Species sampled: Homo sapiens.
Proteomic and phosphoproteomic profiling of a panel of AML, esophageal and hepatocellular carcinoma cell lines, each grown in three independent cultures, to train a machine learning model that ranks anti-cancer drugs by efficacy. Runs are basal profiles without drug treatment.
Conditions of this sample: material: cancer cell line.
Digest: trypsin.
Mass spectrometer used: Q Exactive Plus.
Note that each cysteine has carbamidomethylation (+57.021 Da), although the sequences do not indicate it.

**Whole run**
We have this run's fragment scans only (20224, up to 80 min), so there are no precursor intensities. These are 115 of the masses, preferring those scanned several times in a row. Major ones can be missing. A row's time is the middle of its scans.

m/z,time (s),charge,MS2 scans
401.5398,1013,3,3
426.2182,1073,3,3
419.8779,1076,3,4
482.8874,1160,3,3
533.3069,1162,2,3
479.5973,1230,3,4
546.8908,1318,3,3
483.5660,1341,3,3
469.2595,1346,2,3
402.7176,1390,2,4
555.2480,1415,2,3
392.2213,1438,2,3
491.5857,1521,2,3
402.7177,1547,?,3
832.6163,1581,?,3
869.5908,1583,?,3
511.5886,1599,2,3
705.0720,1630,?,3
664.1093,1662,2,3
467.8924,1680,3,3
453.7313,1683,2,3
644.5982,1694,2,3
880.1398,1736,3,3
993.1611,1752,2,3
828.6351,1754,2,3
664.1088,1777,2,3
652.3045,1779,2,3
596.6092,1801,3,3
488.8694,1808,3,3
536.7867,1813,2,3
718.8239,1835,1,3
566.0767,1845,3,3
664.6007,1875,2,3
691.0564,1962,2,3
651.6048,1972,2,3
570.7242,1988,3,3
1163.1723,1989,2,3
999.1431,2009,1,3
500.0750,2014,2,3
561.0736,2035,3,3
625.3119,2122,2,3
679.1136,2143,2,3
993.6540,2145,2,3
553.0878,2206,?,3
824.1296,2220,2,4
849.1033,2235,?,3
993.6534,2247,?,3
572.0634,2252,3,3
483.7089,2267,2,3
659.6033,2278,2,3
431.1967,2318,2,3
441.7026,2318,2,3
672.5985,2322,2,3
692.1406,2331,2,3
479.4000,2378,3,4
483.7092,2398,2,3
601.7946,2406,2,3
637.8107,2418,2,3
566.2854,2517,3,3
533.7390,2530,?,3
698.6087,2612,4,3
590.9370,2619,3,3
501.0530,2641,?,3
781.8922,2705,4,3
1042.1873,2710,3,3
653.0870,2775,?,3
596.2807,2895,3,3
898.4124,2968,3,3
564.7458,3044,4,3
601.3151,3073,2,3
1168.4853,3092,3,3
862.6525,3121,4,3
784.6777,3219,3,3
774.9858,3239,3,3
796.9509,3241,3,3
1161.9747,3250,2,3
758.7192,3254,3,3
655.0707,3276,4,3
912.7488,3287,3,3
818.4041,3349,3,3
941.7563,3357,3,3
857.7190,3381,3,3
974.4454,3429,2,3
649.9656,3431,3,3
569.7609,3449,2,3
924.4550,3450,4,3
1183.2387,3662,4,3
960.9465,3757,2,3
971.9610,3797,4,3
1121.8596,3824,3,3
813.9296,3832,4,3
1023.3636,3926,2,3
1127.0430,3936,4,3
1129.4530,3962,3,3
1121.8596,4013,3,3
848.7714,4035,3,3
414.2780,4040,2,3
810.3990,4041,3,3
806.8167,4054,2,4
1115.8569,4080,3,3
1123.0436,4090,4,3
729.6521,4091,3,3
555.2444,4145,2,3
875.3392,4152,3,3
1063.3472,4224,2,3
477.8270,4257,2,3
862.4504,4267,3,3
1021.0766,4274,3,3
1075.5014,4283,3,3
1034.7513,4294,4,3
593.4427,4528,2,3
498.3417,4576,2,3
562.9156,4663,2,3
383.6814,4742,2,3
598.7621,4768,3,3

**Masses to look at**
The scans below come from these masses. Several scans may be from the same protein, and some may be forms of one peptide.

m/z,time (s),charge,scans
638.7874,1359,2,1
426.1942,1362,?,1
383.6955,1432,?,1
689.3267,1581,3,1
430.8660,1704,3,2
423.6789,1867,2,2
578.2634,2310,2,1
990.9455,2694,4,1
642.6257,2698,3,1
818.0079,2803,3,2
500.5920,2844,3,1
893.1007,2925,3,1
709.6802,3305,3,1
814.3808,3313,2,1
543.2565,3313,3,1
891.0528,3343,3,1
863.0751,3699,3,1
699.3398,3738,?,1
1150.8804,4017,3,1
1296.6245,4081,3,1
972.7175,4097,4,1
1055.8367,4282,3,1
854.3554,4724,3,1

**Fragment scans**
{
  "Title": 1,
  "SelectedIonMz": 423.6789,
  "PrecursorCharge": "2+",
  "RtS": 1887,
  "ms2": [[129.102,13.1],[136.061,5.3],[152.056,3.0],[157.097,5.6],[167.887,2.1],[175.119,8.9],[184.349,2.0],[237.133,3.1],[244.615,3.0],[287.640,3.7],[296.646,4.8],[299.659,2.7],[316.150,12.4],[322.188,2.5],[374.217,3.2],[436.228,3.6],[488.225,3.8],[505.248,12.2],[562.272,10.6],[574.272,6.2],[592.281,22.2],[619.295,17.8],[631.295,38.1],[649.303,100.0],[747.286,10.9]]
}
Assignment: VGSS[Phospho]NFR [highly likely, 95%]
From: Keratin, type II cytoskeletal 8 (KRT8, P05787) (or a close relative)
Assigned peaks:
175.12  y1
322.19  y2
436.23  y3
747.29  y6
157.10  b2
505.25  y4-98
592.28  y5-98
296.65  y5-98(2+)
649.30  y6-98
129.10  a2

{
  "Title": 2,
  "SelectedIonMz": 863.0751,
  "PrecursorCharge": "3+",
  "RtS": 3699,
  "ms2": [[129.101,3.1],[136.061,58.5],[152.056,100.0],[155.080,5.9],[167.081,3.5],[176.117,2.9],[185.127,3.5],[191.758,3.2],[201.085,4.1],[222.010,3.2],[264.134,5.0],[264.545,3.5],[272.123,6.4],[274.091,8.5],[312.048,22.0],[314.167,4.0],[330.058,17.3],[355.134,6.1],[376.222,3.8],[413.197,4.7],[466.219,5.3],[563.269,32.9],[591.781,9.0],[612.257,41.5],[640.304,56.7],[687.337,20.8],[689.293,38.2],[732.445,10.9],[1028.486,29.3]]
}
Assignment: ALEAELQLAAEAPGPPS[Phospho]PMASATER [about even, 40%]; ALEAELQLAAEAPGPPSPMAS[Phospho]ATER [less likely, 30%]; ALEAELQLAAEAPGPPSPMASAT[Phospho]ER [less likely, 15%]
Localization is not certain.
From: Ras association domain-containing protein 7 (RASSF7, Q02833)
Assigned peaks for the leading candidate:
563.27  y5
612.26  y11(2+)
689.29  y13(2+)
185.13  b2
314.17  b3
466.22  y9-98(2+)
1028.49  y10-98
591.78  y12-98(2+)
640.30  y13-98(2+)
155.08  int PG
201.09  int EA
272.12  int AAE

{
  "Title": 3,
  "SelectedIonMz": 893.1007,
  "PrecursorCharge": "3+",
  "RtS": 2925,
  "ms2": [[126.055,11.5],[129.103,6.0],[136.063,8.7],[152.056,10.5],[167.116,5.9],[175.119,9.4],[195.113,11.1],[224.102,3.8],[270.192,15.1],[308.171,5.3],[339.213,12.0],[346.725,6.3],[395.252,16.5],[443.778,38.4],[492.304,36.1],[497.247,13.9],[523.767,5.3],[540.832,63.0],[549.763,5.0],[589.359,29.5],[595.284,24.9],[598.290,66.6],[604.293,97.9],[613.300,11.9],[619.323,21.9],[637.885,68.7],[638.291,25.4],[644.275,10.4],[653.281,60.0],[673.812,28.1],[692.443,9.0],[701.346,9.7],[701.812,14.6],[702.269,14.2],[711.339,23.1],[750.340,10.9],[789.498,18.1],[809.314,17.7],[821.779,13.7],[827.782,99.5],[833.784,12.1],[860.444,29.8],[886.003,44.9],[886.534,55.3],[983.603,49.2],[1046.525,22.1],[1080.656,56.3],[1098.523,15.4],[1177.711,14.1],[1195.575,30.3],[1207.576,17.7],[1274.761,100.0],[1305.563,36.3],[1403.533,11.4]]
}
Assignment: RLS[Phospho]SSES[Phospho]PQRDPPPPPPPPPLLR [less likely, 35%]; RLSSS[Phospho]ES[Phospho]PQRDPPPPPPPPPLLR [less likely, 25%]; RLSS[Phospho]SES[Phospho]PQRDPPPPPPPPPLLR [less likely, 20%]; RLS[Phospho]SS[Phospho]ESPQRDPPPPPPPPPLLR [less likely, 5%]
Localization is not certain.
From: Testis-specific Y-encoded-like protein 2 (TSPYL2, Q9H2G4)
Assigned peaks for the leading candidate:
175.12  y1
692.44  y6
346.73  y6(2+)
789.50  y7
395.25  y7(2+)
443.78  y8(2+)
983.60  y9
492.30  y9(2+)
1080.66  y10
540.83  y10(2+)
1177.71  y11
589.36  y11(2+)
1274.76  y12
637.89  y12(2+)
886.00  y16(2+)
270.19  b2
1403.53  b11
702.27  b11(2+)
339.21  b3-98
809.31  b7-98
1305.56  b11-98
653.28  b11-98(2+)
701.81  b12-98(2+)
750.34  b13-98(2+)
860.44  precursor-98(3+)
167.12  int PP-28
195.11  int PP
497.25  int PQRD

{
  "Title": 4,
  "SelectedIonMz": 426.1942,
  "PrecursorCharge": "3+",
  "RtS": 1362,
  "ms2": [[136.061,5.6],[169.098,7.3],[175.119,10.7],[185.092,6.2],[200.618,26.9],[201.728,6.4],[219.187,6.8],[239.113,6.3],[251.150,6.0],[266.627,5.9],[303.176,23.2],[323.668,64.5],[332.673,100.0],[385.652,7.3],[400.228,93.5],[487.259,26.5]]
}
Assignment: HTTSVS[Phospho]PSPAGR [more likely than not, 65%]; HTTS[Phospho]VSPSPAGR [less likely, 15%]; HTT[Phospho]SVSPSPAGR [less likely, 5%]
Localization is not certain.
From: Dedicator of cytokinesis protein 4 (DOCK4, Q8N1I0)
Assigned peaks for the leading candidate:
175.12  y1
303.18  y3
400.23  y4
200.62  y4(2+)
487.26  y5
239.11  b2
169.10  int PA
185.09  int PS

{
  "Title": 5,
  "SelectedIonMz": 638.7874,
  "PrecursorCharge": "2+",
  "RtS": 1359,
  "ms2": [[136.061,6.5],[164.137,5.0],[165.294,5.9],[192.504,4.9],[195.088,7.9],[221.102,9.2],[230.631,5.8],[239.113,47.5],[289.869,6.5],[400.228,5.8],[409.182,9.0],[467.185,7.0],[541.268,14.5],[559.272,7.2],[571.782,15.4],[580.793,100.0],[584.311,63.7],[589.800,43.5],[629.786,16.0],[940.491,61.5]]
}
Assignment: HTTSVS[Phospho]PSPAGR [about even, 60%]; HTTS[Phospho]VSPSPAGR [less likely, 25%]
Localization is not certain.
From: Dedicator of cytokinesis protein 4 (DOCK4, Q8N1I0)
Assigned peaks for the leading candidate:
400.23  y4
584.31  y6
239.11  b2
940.49  y10-98
221.10  b2-18
409.18  b4-18
589.80  precursor-98(2+)
629.79  precursor-18(2+)

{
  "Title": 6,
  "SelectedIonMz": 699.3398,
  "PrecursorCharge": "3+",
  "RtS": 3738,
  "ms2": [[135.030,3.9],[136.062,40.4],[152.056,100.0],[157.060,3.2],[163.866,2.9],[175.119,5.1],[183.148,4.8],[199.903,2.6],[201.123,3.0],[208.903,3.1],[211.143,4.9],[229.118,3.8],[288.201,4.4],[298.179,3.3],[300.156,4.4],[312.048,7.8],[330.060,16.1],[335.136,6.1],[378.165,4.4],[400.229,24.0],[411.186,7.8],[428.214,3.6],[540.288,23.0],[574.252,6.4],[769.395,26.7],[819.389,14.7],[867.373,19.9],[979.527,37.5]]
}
Assignment: QALDYVELSPLTQAS[Phospho]PQR [highly likely, 90%]
From: TRIO and F-actin-binding protein (TRIOBP, Q9H2D6)
Assigned peaks:
175.12  y1
400.23  y3
867.37  y7
428.21  b4
819.39  b7
540.29  y5-98
769.40  y7-98
979.53  y9-98
411.19  b4-17
574.25  b5-17
183.15  int PL-28
201.12  int LS
211.14  int PL
229.12  int LD
300.16  int ALD
378.17  int DYV

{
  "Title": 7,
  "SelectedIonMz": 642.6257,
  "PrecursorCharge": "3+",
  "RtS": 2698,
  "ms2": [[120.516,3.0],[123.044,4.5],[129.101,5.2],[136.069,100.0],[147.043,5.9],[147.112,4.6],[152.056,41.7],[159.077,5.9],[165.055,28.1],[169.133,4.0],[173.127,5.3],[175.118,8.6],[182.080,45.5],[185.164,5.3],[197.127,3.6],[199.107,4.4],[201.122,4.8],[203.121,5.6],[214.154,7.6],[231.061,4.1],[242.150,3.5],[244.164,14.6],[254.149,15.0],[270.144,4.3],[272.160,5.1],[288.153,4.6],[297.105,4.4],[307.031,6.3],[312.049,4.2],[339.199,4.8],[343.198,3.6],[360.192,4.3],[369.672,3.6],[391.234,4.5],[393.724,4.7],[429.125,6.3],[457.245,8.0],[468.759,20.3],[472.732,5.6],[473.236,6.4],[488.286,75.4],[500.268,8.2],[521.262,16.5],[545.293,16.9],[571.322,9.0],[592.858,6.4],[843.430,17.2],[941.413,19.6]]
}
Assignment: ASIANSDGPTAGSQT[Phospho]PPFK [highly likely, 90%]; ASIANSDGPTAGS[Phospho]QTPPFK [less likely, 5%]
Localization is not certain.
From: Phosphatase and actin regulator 2 (PHACTR2, O75167)
Assigned peaks for the leading candidate:
147.11  y1
391.23  y3
488.29  y4
941.41  y8
159.08  b2
272.16  b3
343.20  b4
457.25  b5
129.10  y1-18
571.32  y5-98
843.43  y8-98
254.15  b3-18
244.16  a3
270.14  int PTA

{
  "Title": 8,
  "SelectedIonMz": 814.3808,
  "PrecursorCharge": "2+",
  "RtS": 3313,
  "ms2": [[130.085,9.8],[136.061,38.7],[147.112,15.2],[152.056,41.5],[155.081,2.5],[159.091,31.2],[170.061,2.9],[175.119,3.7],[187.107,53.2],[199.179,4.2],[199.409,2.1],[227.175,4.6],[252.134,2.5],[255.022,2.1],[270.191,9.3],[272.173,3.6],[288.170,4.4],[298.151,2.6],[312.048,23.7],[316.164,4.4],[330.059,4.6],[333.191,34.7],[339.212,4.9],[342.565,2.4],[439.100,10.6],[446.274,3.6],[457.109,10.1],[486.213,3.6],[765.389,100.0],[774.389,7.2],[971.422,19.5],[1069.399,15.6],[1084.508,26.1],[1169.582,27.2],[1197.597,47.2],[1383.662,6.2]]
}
Assignment: RLS[Phospho]MENEELLWK [almost certain, 99%]
From: Microtubule-associated tumor suppressor 1 (MTUS1, Q9ULD2)
Assigned peaks:
147.11  y1
333.19  y2
446.27  y3
270.19  b2
1069.40  b8
130.09  y1-17
316.16  y2-17
339.21  b3-98
971.42  b8-98
486.21  b8-98(2+)
1084.51  b9-98
1197.60  b10-98
1383.66  b11-98
765.39  precursor-98(2+)
199.18  int LL-28
227.18  int LL
159.09  W immonium

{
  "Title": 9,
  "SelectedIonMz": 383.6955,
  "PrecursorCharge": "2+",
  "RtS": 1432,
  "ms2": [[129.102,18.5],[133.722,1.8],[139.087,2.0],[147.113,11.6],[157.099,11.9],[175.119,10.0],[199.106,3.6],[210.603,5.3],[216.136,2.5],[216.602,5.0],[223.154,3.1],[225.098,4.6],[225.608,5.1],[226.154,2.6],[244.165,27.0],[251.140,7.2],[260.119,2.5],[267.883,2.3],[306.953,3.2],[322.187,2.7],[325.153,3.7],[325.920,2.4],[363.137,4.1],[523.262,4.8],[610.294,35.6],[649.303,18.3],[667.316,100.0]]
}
Against scan 1, the neutral mass is about 79.97 Da lighter. The peaks in common include that scan's b2, y1 and y2. Moved by the same mass: scan 1's y6 to 667.32.
Assignment: VGSSNFR [almost certain, 99%]
From: Keratin, type II cytoskeletal 8 (KRT8, P05787) (or a close relative)
Assigned peaks:
175.12  y1
322.19  y2
523.26  y4
610.29  y5
667.32  y6
157.10  b2
649.30  y6-18
325.15  y6-18(2+)
139.09  b2-18
129.10  a2
216.14  a3

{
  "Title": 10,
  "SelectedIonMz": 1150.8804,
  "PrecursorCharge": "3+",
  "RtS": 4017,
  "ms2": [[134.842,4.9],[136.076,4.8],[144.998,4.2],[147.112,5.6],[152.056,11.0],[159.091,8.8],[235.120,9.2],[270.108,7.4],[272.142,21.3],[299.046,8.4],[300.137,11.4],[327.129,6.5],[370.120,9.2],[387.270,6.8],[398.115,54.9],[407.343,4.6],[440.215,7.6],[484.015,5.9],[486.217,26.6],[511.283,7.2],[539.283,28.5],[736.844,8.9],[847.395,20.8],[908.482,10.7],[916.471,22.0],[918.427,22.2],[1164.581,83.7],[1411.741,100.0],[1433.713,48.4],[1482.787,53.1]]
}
Assignment: S[Phospho]MVWPGDGLVPDTAEPHVAPSPTLPSTEDVIR [highly likely, 90%]
From: ARF GTPase-activating protein GIT2 (GIT2, Q14161)
Assigned peaks:
387.27  y3
916.47  y8
1411.74  y13
1482.79  y14
908.48  y17(2+)
299.05  b2
398.12  b3
300.14  b3-98
486.22  b4-98
370.12  a3
235.12  int PH
270.11  int PGD
327.13  int PGDG
440.22  int PGDGL
539.28  int PGDGLV
159.09  W immonium

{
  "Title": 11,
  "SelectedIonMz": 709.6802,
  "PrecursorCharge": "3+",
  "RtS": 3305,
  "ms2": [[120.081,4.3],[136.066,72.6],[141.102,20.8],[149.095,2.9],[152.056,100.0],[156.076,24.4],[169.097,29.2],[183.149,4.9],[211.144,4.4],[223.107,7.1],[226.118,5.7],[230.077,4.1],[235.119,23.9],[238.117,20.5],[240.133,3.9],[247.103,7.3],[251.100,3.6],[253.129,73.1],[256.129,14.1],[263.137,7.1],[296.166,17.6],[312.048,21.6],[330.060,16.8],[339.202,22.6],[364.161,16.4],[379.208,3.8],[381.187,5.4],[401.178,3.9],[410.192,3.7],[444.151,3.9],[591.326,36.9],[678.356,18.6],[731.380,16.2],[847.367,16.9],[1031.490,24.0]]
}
Assignment: T[Phospho]SSIHQLIAPASYSPIQPH [less likely, 35%]; TS[Phospho]SIHQLIAPASYSPIQPH [less likely, 30%]; TSS[Phospho]IHQLIAPASYSPIQPH [less likely, 25%]
Localization is not certain.
From: Polyhomeotic-like protein 3 (PHC3, Q8NDX5)
Assigned peaks for the leading candidate:
156.08  y1
253.13  y2
381.19  y3
591.33  y5
296.17  y5(2+)
678.36  y6
847.37  b7
1031.49  b9
235.12  y2-18
364.16  y3-17
238.12  int PAS-18
240.13  int APA
256.13  int PAS
339.20  int PIQ
379.21  int IHQ

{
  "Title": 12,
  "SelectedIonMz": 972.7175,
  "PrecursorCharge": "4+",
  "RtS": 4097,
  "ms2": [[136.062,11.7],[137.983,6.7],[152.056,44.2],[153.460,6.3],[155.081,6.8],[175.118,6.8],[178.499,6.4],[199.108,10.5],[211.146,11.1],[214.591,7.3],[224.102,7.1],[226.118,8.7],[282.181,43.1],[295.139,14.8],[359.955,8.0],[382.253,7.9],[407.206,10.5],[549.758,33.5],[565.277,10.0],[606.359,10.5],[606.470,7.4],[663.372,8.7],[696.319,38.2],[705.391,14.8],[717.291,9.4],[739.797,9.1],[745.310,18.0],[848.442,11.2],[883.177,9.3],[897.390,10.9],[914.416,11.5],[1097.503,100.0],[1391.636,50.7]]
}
Assignment: ENSGSSSIGIPIAVPTPSPPTIGPAAPGS[Phospho]APGSQYGTMTR [about even, 55%]
From: Isoform 3 of Abl interactor 1 (ABI1, Q8IZP0-3), if the peptide is right
Assigned peaks:
175.12  y1
407.21  y3
565.28  y5
1097.50  y10
745.31  y14(2+)
1391.64  y14-98
696.32  y14-98(2+)
914.42  b10-18
155.08  int GP
199.11  int PT
211.15  int IP
226.12  int GPA
282.18  int PIA

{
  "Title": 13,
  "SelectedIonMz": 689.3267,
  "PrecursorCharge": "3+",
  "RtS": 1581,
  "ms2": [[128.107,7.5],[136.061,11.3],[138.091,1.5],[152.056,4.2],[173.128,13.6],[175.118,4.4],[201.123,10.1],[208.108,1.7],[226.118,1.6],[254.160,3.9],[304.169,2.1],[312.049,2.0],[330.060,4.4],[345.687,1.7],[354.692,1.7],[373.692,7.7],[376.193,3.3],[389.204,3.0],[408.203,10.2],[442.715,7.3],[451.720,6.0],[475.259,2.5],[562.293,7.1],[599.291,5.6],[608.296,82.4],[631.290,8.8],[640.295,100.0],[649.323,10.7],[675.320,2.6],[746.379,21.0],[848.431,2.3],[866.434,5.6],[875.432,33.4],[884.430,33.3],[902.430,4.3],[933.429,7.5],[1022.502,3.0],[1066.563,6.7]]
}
Assignment: VTPRPQQTSASS[Phospho]PSSVNSR [highly likely, 95%]
From: Microtubule-associated tumor suppressor 1 (MTUS1, Q9ULD2)
Assigned peaks:
175.12  y1
376.19  y3
475.26  y4
562.29  y5
649.32  y6
746.38  y7
373.69  y7(2+)
933.43  y17(2+)
201.12  b2
1066.56  b10
408.20  y8-98(2+)
902.43  y9-98
451.72  y9-98(2+)
884.43  y17-98(2+)
173.13  a2

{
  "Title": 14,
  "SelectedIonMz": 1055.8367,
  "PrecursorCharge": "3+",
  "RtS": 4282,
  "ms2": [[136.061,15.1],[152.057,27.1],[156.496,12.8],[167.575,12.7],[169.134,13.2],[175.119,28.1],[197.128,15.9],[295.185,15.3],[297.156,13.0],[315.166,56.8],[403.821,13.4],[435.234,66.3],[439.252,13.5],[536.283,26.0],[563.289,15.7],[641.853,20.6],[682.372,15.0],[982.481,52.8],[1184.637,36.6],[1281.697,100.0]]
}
Assignment: NSLPVPVLETYNTCDT[Phospho]PPPLNNLTPYR [less likely, 30%]; NSLPVPVLETY[Phospho]NTCDTPPPLNNLTPYR [less likely, 15%]; NSLPVPVLETYNT[Phospho]CDTPPPLNNLTPYR [less likely, 10%]; NSLPVPVLET[Phospho]YNTCDTPPPLNNLTPYR [less likely, 5%]
Localization is not certain.
From: Actin-binding protein WASF2 (WASF2, Q9Y6W5), if the peptide is right
Assigned peaks for the leading candidate:
175.12  y1
435.23  y3
536.28  y4
1184.64  y10
1281.70  y11
315.17  b3
297.16  b3-18
169.13  int PV-28
197.13  int PV
439.25  int PVLE

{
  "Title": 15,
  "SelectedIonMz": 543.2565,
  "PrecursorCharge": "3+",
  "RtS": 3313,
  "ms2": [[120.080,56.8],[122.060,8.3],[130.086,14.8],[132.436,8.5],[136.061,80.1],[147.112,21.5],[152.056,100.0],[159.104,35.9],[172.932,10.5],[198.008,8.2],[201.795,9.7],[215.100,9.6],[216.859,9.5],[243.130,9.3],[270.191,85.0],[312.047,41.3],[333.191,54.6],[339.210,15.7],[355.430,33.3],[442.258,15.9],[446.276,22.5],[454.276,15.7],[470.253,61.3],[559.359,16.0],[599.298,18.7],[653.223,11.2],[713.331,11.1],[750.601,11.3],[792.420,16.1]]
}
The same neutral mass as scan 8, in a different charge state and at about the same time. Recurring here: scan 8's b2, y1, y2 and y3.
Assignment: RLS[Phospho]MENEELLWK [almost certain, 99%]
From: Microtubule-associated tumor suppressor 1 (MTUS1, Q9ULD2)
Assigned peaks:
147.11  y1
333.19  y2
446.28  y3
559.36  y4
270.19  b2
130.09  y1-17
339.21  b3-98
470.25  b4-98
599.30  b5-98
713.33  b6-98

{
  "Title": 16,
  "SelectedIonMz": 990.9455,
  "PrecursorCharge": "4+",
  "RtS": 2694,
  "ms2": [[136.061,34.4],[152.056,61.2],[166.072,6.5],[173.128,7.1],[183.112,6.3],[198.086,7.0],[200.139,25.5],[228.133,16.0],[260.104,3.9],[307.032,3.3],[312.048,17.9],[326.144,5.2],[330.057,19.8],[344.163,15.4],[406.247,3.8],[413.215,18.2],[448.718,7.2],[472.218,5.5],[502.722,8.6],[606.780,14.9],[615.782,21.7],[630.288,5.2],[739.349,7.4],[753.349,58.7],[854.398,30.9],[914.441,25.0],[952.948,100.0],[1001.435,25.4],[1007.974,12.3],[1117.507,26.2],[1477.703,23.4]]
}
Assignment: QVPVM[Oxidation]QGTGMQGASIQGGSQPGGFS[Phospho]PGQNQVTPQDHEK [about even, 60%]
From: Cleavage stimulation factor subunit 2 (CSTF2, P33240), if the peptide is right
Assigned peaks:
413.22  y3
753.35  y6
854.40  y7
1477.70  y13
739.35  y13(2+)
228.13  b2
914.44  b9
952.95  y18-98(2+)
1117.51  y22-98(2+)
406.25  b4-18
200.14  a2
260.10  int MQ
344.16  int PVM[Oxidation]
472.22  int PVM[Oxidation]Q
630.29  int PVM[Oxidation]QGT

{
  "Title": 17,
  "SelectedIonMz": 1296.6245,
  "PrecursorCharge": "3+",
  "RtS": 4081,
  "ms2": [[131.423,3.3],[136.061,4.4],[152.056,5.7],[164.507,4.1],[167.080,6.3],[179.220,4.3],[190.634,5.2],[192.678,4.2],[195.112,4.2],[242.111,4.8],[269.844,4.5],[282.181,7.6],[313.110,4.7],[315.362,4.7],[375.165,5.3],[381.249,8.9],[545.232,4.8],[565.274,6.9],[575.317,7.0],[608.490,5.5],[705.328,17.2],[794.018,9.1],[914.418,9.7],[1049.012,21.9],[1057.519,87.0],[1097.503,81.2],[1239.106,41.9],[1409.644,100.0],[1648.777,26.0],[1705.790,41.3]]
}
Assignment: ENSGSS[Phospho]SIGIPIAVPTPSPPTIGPAAPGSAPGSQYGTMTR [less likely, 15%]; ENSGSSS[Phospho]IGIPIAVPTPSPPTIGPAAPGSAPGSQYGTMTR [less likely, 15%]; ENSGS[Phospho]SSIGIPIAVPTPSPPTIGPAAPGSAPGSQYGTMTR [less likely, 10%]; ENS[Phospho]GSSSIGIPIAVPTPSPPTIGPAAPGSAPGSQYGTMTR [less likely, 10%]
Localization is not certain.
From: Isoform 3 of Abl interactor 1 (ABI1, Q8IZP0-3), if the peptide is right
Assigned peaks for the leading candidate:
565.27  y5
1097.50  y10
1409.64  y14
705.33  y14(2+)
1648.78  y17
1705.79  y18
1057.52  y22(2+)
1049.01  y22-17(2+)
313.11  b3-18
914.42  b10-98
195.11  int PP
242.11  int PGS
282.18  int PIA
381.25  int IGIP

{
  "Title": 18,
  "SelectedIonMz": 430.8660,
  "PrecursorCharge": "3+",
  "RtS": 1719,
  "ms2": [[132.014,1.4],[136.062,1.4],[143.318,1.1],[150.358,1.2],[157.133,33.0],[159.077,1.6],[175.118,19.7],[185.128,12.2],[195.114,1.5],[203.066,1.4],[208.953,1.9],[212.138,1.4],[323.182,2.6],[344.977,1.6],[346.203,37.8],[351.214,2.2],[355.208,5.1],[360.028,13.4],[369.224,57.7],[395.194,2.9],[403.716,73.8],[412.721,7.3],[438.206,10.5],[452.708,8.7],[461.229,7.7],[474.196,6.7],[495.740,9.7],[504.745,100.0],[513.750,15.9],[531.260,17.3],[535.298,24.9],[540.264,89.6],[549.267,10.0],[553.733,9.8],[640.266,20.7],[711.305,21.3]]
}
Assignment: LASDDRPS[Phospho]PPR [almost certain, 99%]
From: RNA-binding protein 10 (RBM10, P98175)
Assigned peaks:
175.12  y1
369.22  y3
395.19  y6(2+)
452.71  y7(2+)
553.73  y9(2+)
185.13  b2
351.21  y3-18
535.30  y5-98
346.20  y6-98(2+)
403.72  y7-98(2+)
504.75  y9-98(2+)
540.26  y10-98(2+)
461.23  b9-98(2+)
157.13  a2
159.08  int AS
195.11  int PP
203.07  int SD
474.20  int SDDR

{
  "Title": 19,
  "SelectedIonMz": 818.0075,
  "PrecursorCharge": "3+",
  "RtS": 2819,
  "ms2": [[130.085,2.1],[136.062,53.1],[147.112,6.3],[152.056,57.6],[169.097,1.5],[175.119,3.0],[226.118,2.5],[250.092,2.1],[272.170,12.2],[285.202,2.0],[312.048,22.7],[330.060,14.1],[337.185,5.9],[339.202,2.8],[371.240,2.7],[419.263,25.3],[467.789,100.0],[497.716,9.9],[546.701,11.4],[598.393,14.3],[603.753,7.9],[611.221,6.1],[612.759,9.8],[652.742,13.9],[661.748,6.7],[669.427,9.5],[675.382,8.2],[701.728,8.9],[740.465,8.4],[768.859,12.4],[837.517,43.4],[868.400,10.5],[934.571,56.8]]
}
Assignment: KRES[Phospho]ESES[Phospho]DET[Phospho]PPAAPQLIK [less likely, 25%]; KRES[Phospho]ES[Phospho]ESDET[Phospho]PPAAPQLIK [less likely, 25%]; KRESES[Phospho]ES[Phospho]DET[Phospho]PPAAPQLIK [less likely, 20%]; KRES[Phospho]ES[Phospho]ES[Phospho]DETPPAAPQLIK [less likely, 15%]
Localization is not certain.
From: H/ACA ribonucleoprotein complex subunit DKC1 (DKC1, O60832)
Assigned peaks for the leading candidate:
147.11  y1
598.39  y5
669.43  y6
740.47  y7
837.52  y8
419.26  y8(2+)
934.57  y9
467.79  y9(2+)
285.20  b2
130.09  y1-17
169.10  int PA
226.12  int PQ
337.19  int PPAA
339.20  int PQL

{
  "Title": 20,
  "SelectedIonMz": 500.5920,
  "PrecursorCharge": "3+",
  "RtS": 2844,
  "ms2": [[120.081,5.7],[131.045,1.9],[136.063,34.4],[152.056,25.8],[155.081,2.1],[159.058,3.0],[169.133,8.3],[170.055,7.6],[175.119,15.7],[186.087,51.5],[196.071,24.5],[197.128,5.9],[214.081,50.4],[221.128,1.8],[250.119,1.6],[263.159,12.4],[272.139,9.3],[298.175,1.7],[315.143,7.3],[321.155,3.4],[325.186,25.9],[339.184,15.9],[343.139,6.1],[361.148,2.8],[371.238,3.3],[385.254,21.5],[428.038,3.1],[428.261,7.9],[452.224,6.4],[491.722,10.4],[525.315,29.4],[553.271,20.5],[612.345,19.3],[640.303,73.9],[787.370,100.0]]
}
Assignment: PVSVAGS[Phospho]PLSPGPVR [more likely than not, 70%]; PVS[Phospho]VAGSPLSPGPVR [less likely, 20%]
Localization is not certain.
From: Insulin receptor substrate 2 (IRS2, Q9Y4H2)
Assigned peaks for the leading candidate:
175.12  y1
371.24  y3
428.26  y4
525.32  y5
263.16  y5(2+)
612.35  y6
197.13  b2
169.13  a2

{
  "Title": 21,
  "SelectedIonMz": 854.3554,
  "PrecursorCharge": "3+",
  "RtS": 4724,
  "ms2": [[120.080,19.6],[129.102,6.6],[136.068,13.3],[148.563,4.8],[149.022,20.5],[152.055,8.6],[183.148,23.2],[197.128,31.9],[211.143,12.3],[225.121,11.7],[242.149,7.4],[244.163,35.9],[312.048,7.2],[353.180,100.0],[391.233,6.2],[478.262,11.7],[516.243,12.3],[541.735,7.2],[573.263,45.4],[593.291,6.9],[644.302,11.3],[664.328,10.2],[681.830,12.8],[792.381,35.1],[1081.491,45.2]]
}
Assignment: [Acetyl]-S[Phospho]LQYGAEETPLAGS[Phospho]YGAADSFPK [almost certain, 98%]
From: Ras-related GTP-binding protein C (RRAGC, Q9HB90)
Assigned peaks:
244.16  y2
391.23  y3
478.26  y4
593.29  y5
664.33  y6
792.38  y8
129.10  y1-18
1081.49  y11-98
681.83  y14-98(2+)
225.12  b2-98
353.18  b3-98
516.24  b4-98
573.26  b5-98
644.30  b6-98
183.15  int PL-28
211.14  int PL
242.15  int LQ
120.08  F immonium

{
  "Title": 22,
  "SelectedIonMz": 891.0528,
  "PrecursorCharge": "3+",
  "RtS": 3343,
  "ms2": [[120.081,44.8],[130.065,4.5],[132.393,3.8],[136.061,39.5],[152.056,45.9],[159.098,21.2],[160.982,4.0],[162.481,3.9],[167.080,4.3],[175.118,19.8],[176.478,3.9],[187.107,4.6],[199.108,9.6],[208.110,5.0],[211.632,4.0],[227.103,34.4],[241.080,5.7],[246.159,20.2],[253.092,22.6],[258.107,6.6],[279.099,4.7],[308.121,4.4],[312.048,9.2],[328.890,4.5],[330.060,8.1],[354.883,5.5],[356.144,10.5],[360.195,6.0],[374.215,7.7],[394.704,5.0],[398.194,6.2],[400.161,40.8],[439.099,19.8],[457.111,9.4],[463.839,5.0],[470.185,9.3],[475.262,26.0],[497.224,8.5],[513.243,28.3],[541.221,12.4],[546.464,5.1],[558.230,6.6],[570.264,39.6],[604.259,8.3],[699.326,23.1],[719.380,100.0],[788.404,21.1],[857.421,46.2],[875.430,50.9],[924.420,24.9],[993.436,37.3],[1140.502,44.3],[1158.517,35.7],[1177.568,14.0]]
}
Assignment: DHFLGPQESFPEENASS[Phospho]PFTQAR [almost certain, 98%]
From: Protein unc-13 homolog B (UNC13B, O14795)
Assigned peaks:
175.12  y1
246.16  y2
374.22  y3
475.26  y4
719.38  y6
360.20  y6(2+)
253.09  b2
400.16  b3
513.24  b4
570.26  b5
398.19  b7(2+)
924.42  b8
1158.52  b10
788.40  y7-98
394.70  y7-98(2+)
875.43  y8-98
993.44  b9-18
497.22  b9-18(2+)
1140.50  b10-18
199.11  int PE-28
227.10  int PE
258.11  int QE
356.14  int PEE
470.19  int PEEN
541.22  int PEENA
120.08  F immonium

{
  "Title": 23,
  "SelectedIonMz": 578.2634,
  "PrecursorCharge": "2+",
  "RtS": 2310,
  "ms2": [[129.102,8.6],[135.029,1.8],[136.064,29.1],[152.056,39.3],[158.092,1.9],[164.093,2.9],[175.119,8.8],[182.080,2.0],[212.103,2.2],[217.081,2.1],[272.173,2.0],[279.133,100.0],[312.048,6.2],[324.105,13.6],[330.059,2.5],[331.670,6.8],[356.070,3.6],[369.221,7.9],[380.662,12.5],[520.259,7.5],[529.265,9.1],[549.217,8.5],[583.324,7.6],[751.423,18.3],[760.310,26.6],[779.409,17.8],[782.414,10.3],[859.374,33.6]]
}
Assignment: not identified

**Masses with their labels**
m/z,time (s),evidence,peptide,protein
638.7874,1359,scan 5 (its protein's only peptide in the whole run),HTTSVS[Phospho]PSPAGR (site uncertain),DOCK4 (rests on one peptide)
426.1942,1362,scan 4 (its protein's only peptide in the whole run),HTTSVS[Phospho]PSPAGR (site uncertain),DOCK4 (rests on one peptide)
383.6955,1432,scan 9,VGSSNFR,KRT8 (or a close relative)
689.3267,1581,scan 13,VTPRPQQTSASS[Phospho]PSSVNSR,MTUS1
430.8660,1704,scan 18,LASDDRPS[Phospho]PPR,RBM10
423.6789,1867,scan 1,VGSS[Phospho]NFR,KRT8 (or a close relative)
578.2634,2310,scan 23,unassigned,-
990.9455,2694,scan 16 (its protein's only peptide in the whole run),QVPVM[Oxidation]QGTGMQGASIQGGSQPGGFS[Phospho]PGQNQVTPQDHEK (uncertain),"CSTF2, if the peptide is right (rests on one peptide)"
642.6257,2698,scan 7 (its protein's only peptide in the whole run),ASIANSDGPTAGSQT[Phospho]PPFK (site uncertain),PHACTR2 (rests on one peptide)
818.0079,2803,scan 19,KRES[Phospho]ESES[Phospho]DET[Phospho]PPAAPQLIK (site uncertain),DKC1
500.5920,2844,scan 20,PVSVAGS[Phospho]PLSPGPVR (site uncertain),IRS2
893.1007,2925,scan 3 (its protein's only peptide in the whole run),RLS[Phospho]SSES[Phospho]PQRDPPPPPPPPPLLR (site uncertain),TSPYL2 (rests on one peptide)
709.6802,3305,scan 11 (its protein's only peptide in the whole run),T[Phospho]SSIHQLIAPASYSPIQPH (site uncertain),PHC3 (rests on one peptide)
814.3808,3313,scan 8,RLS[Phospho]MENEELLWK,MTUS1
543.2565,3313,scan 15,RLS[Phospho]MENEELLWK,MTUS1
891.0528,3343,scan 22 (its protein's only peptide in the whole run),DHFLGPQESFPEENASS[Phospho]PFTQAR,UNC13B (rests on one peptide)
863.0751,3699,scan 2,ALEAELQLAAEAPGPPS[Phospho]PMASATER (site uncertain),RASSF7
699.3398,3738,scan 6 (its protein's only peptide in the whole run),QALDYVELSPLTQAS[Phospho]PQR,TRIOBP (rests on one peptide)
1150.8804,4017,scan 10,S[Phospho]MVWPGDGLVPDTAEPHVAPSPTLPSTEDVIR,GIT2
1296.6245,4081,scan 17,ENSGSS[Phospho]SIGIPIAVPTPSPPTIGPAAPGSAPGSQYGTMTR (only a guess),"ABI1, if the peptide is right"
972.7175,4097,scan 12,ENSGSSSIGIPIAVPTPSPPTIGPAAPGS[Phospho]APGSQYGTMTR (uncertain),"ABI1, if the peptide is right"
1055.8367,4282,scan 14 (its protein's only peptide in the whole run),NSLPVPVLETYNTCDT[Phospho]PPPLNNLTPYR (only a guess),"WASF2, if the peptide is right (rests on one peptide)"
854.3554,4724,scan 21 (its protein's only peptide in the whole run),[Acetyl]-S[Phospho]LQYGAEETPLAGS[Phospho]YGAADSFPK,RRAGC (rests on one peptide)

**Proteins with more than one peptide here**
- Scans 8, 13 and 15: 2 peptides of Microtubule-associated tumor suppressor 1 (MTUS1, Q9ULD2). These scans cover residues 530-548 and 1222-1233 of its 1270 residues.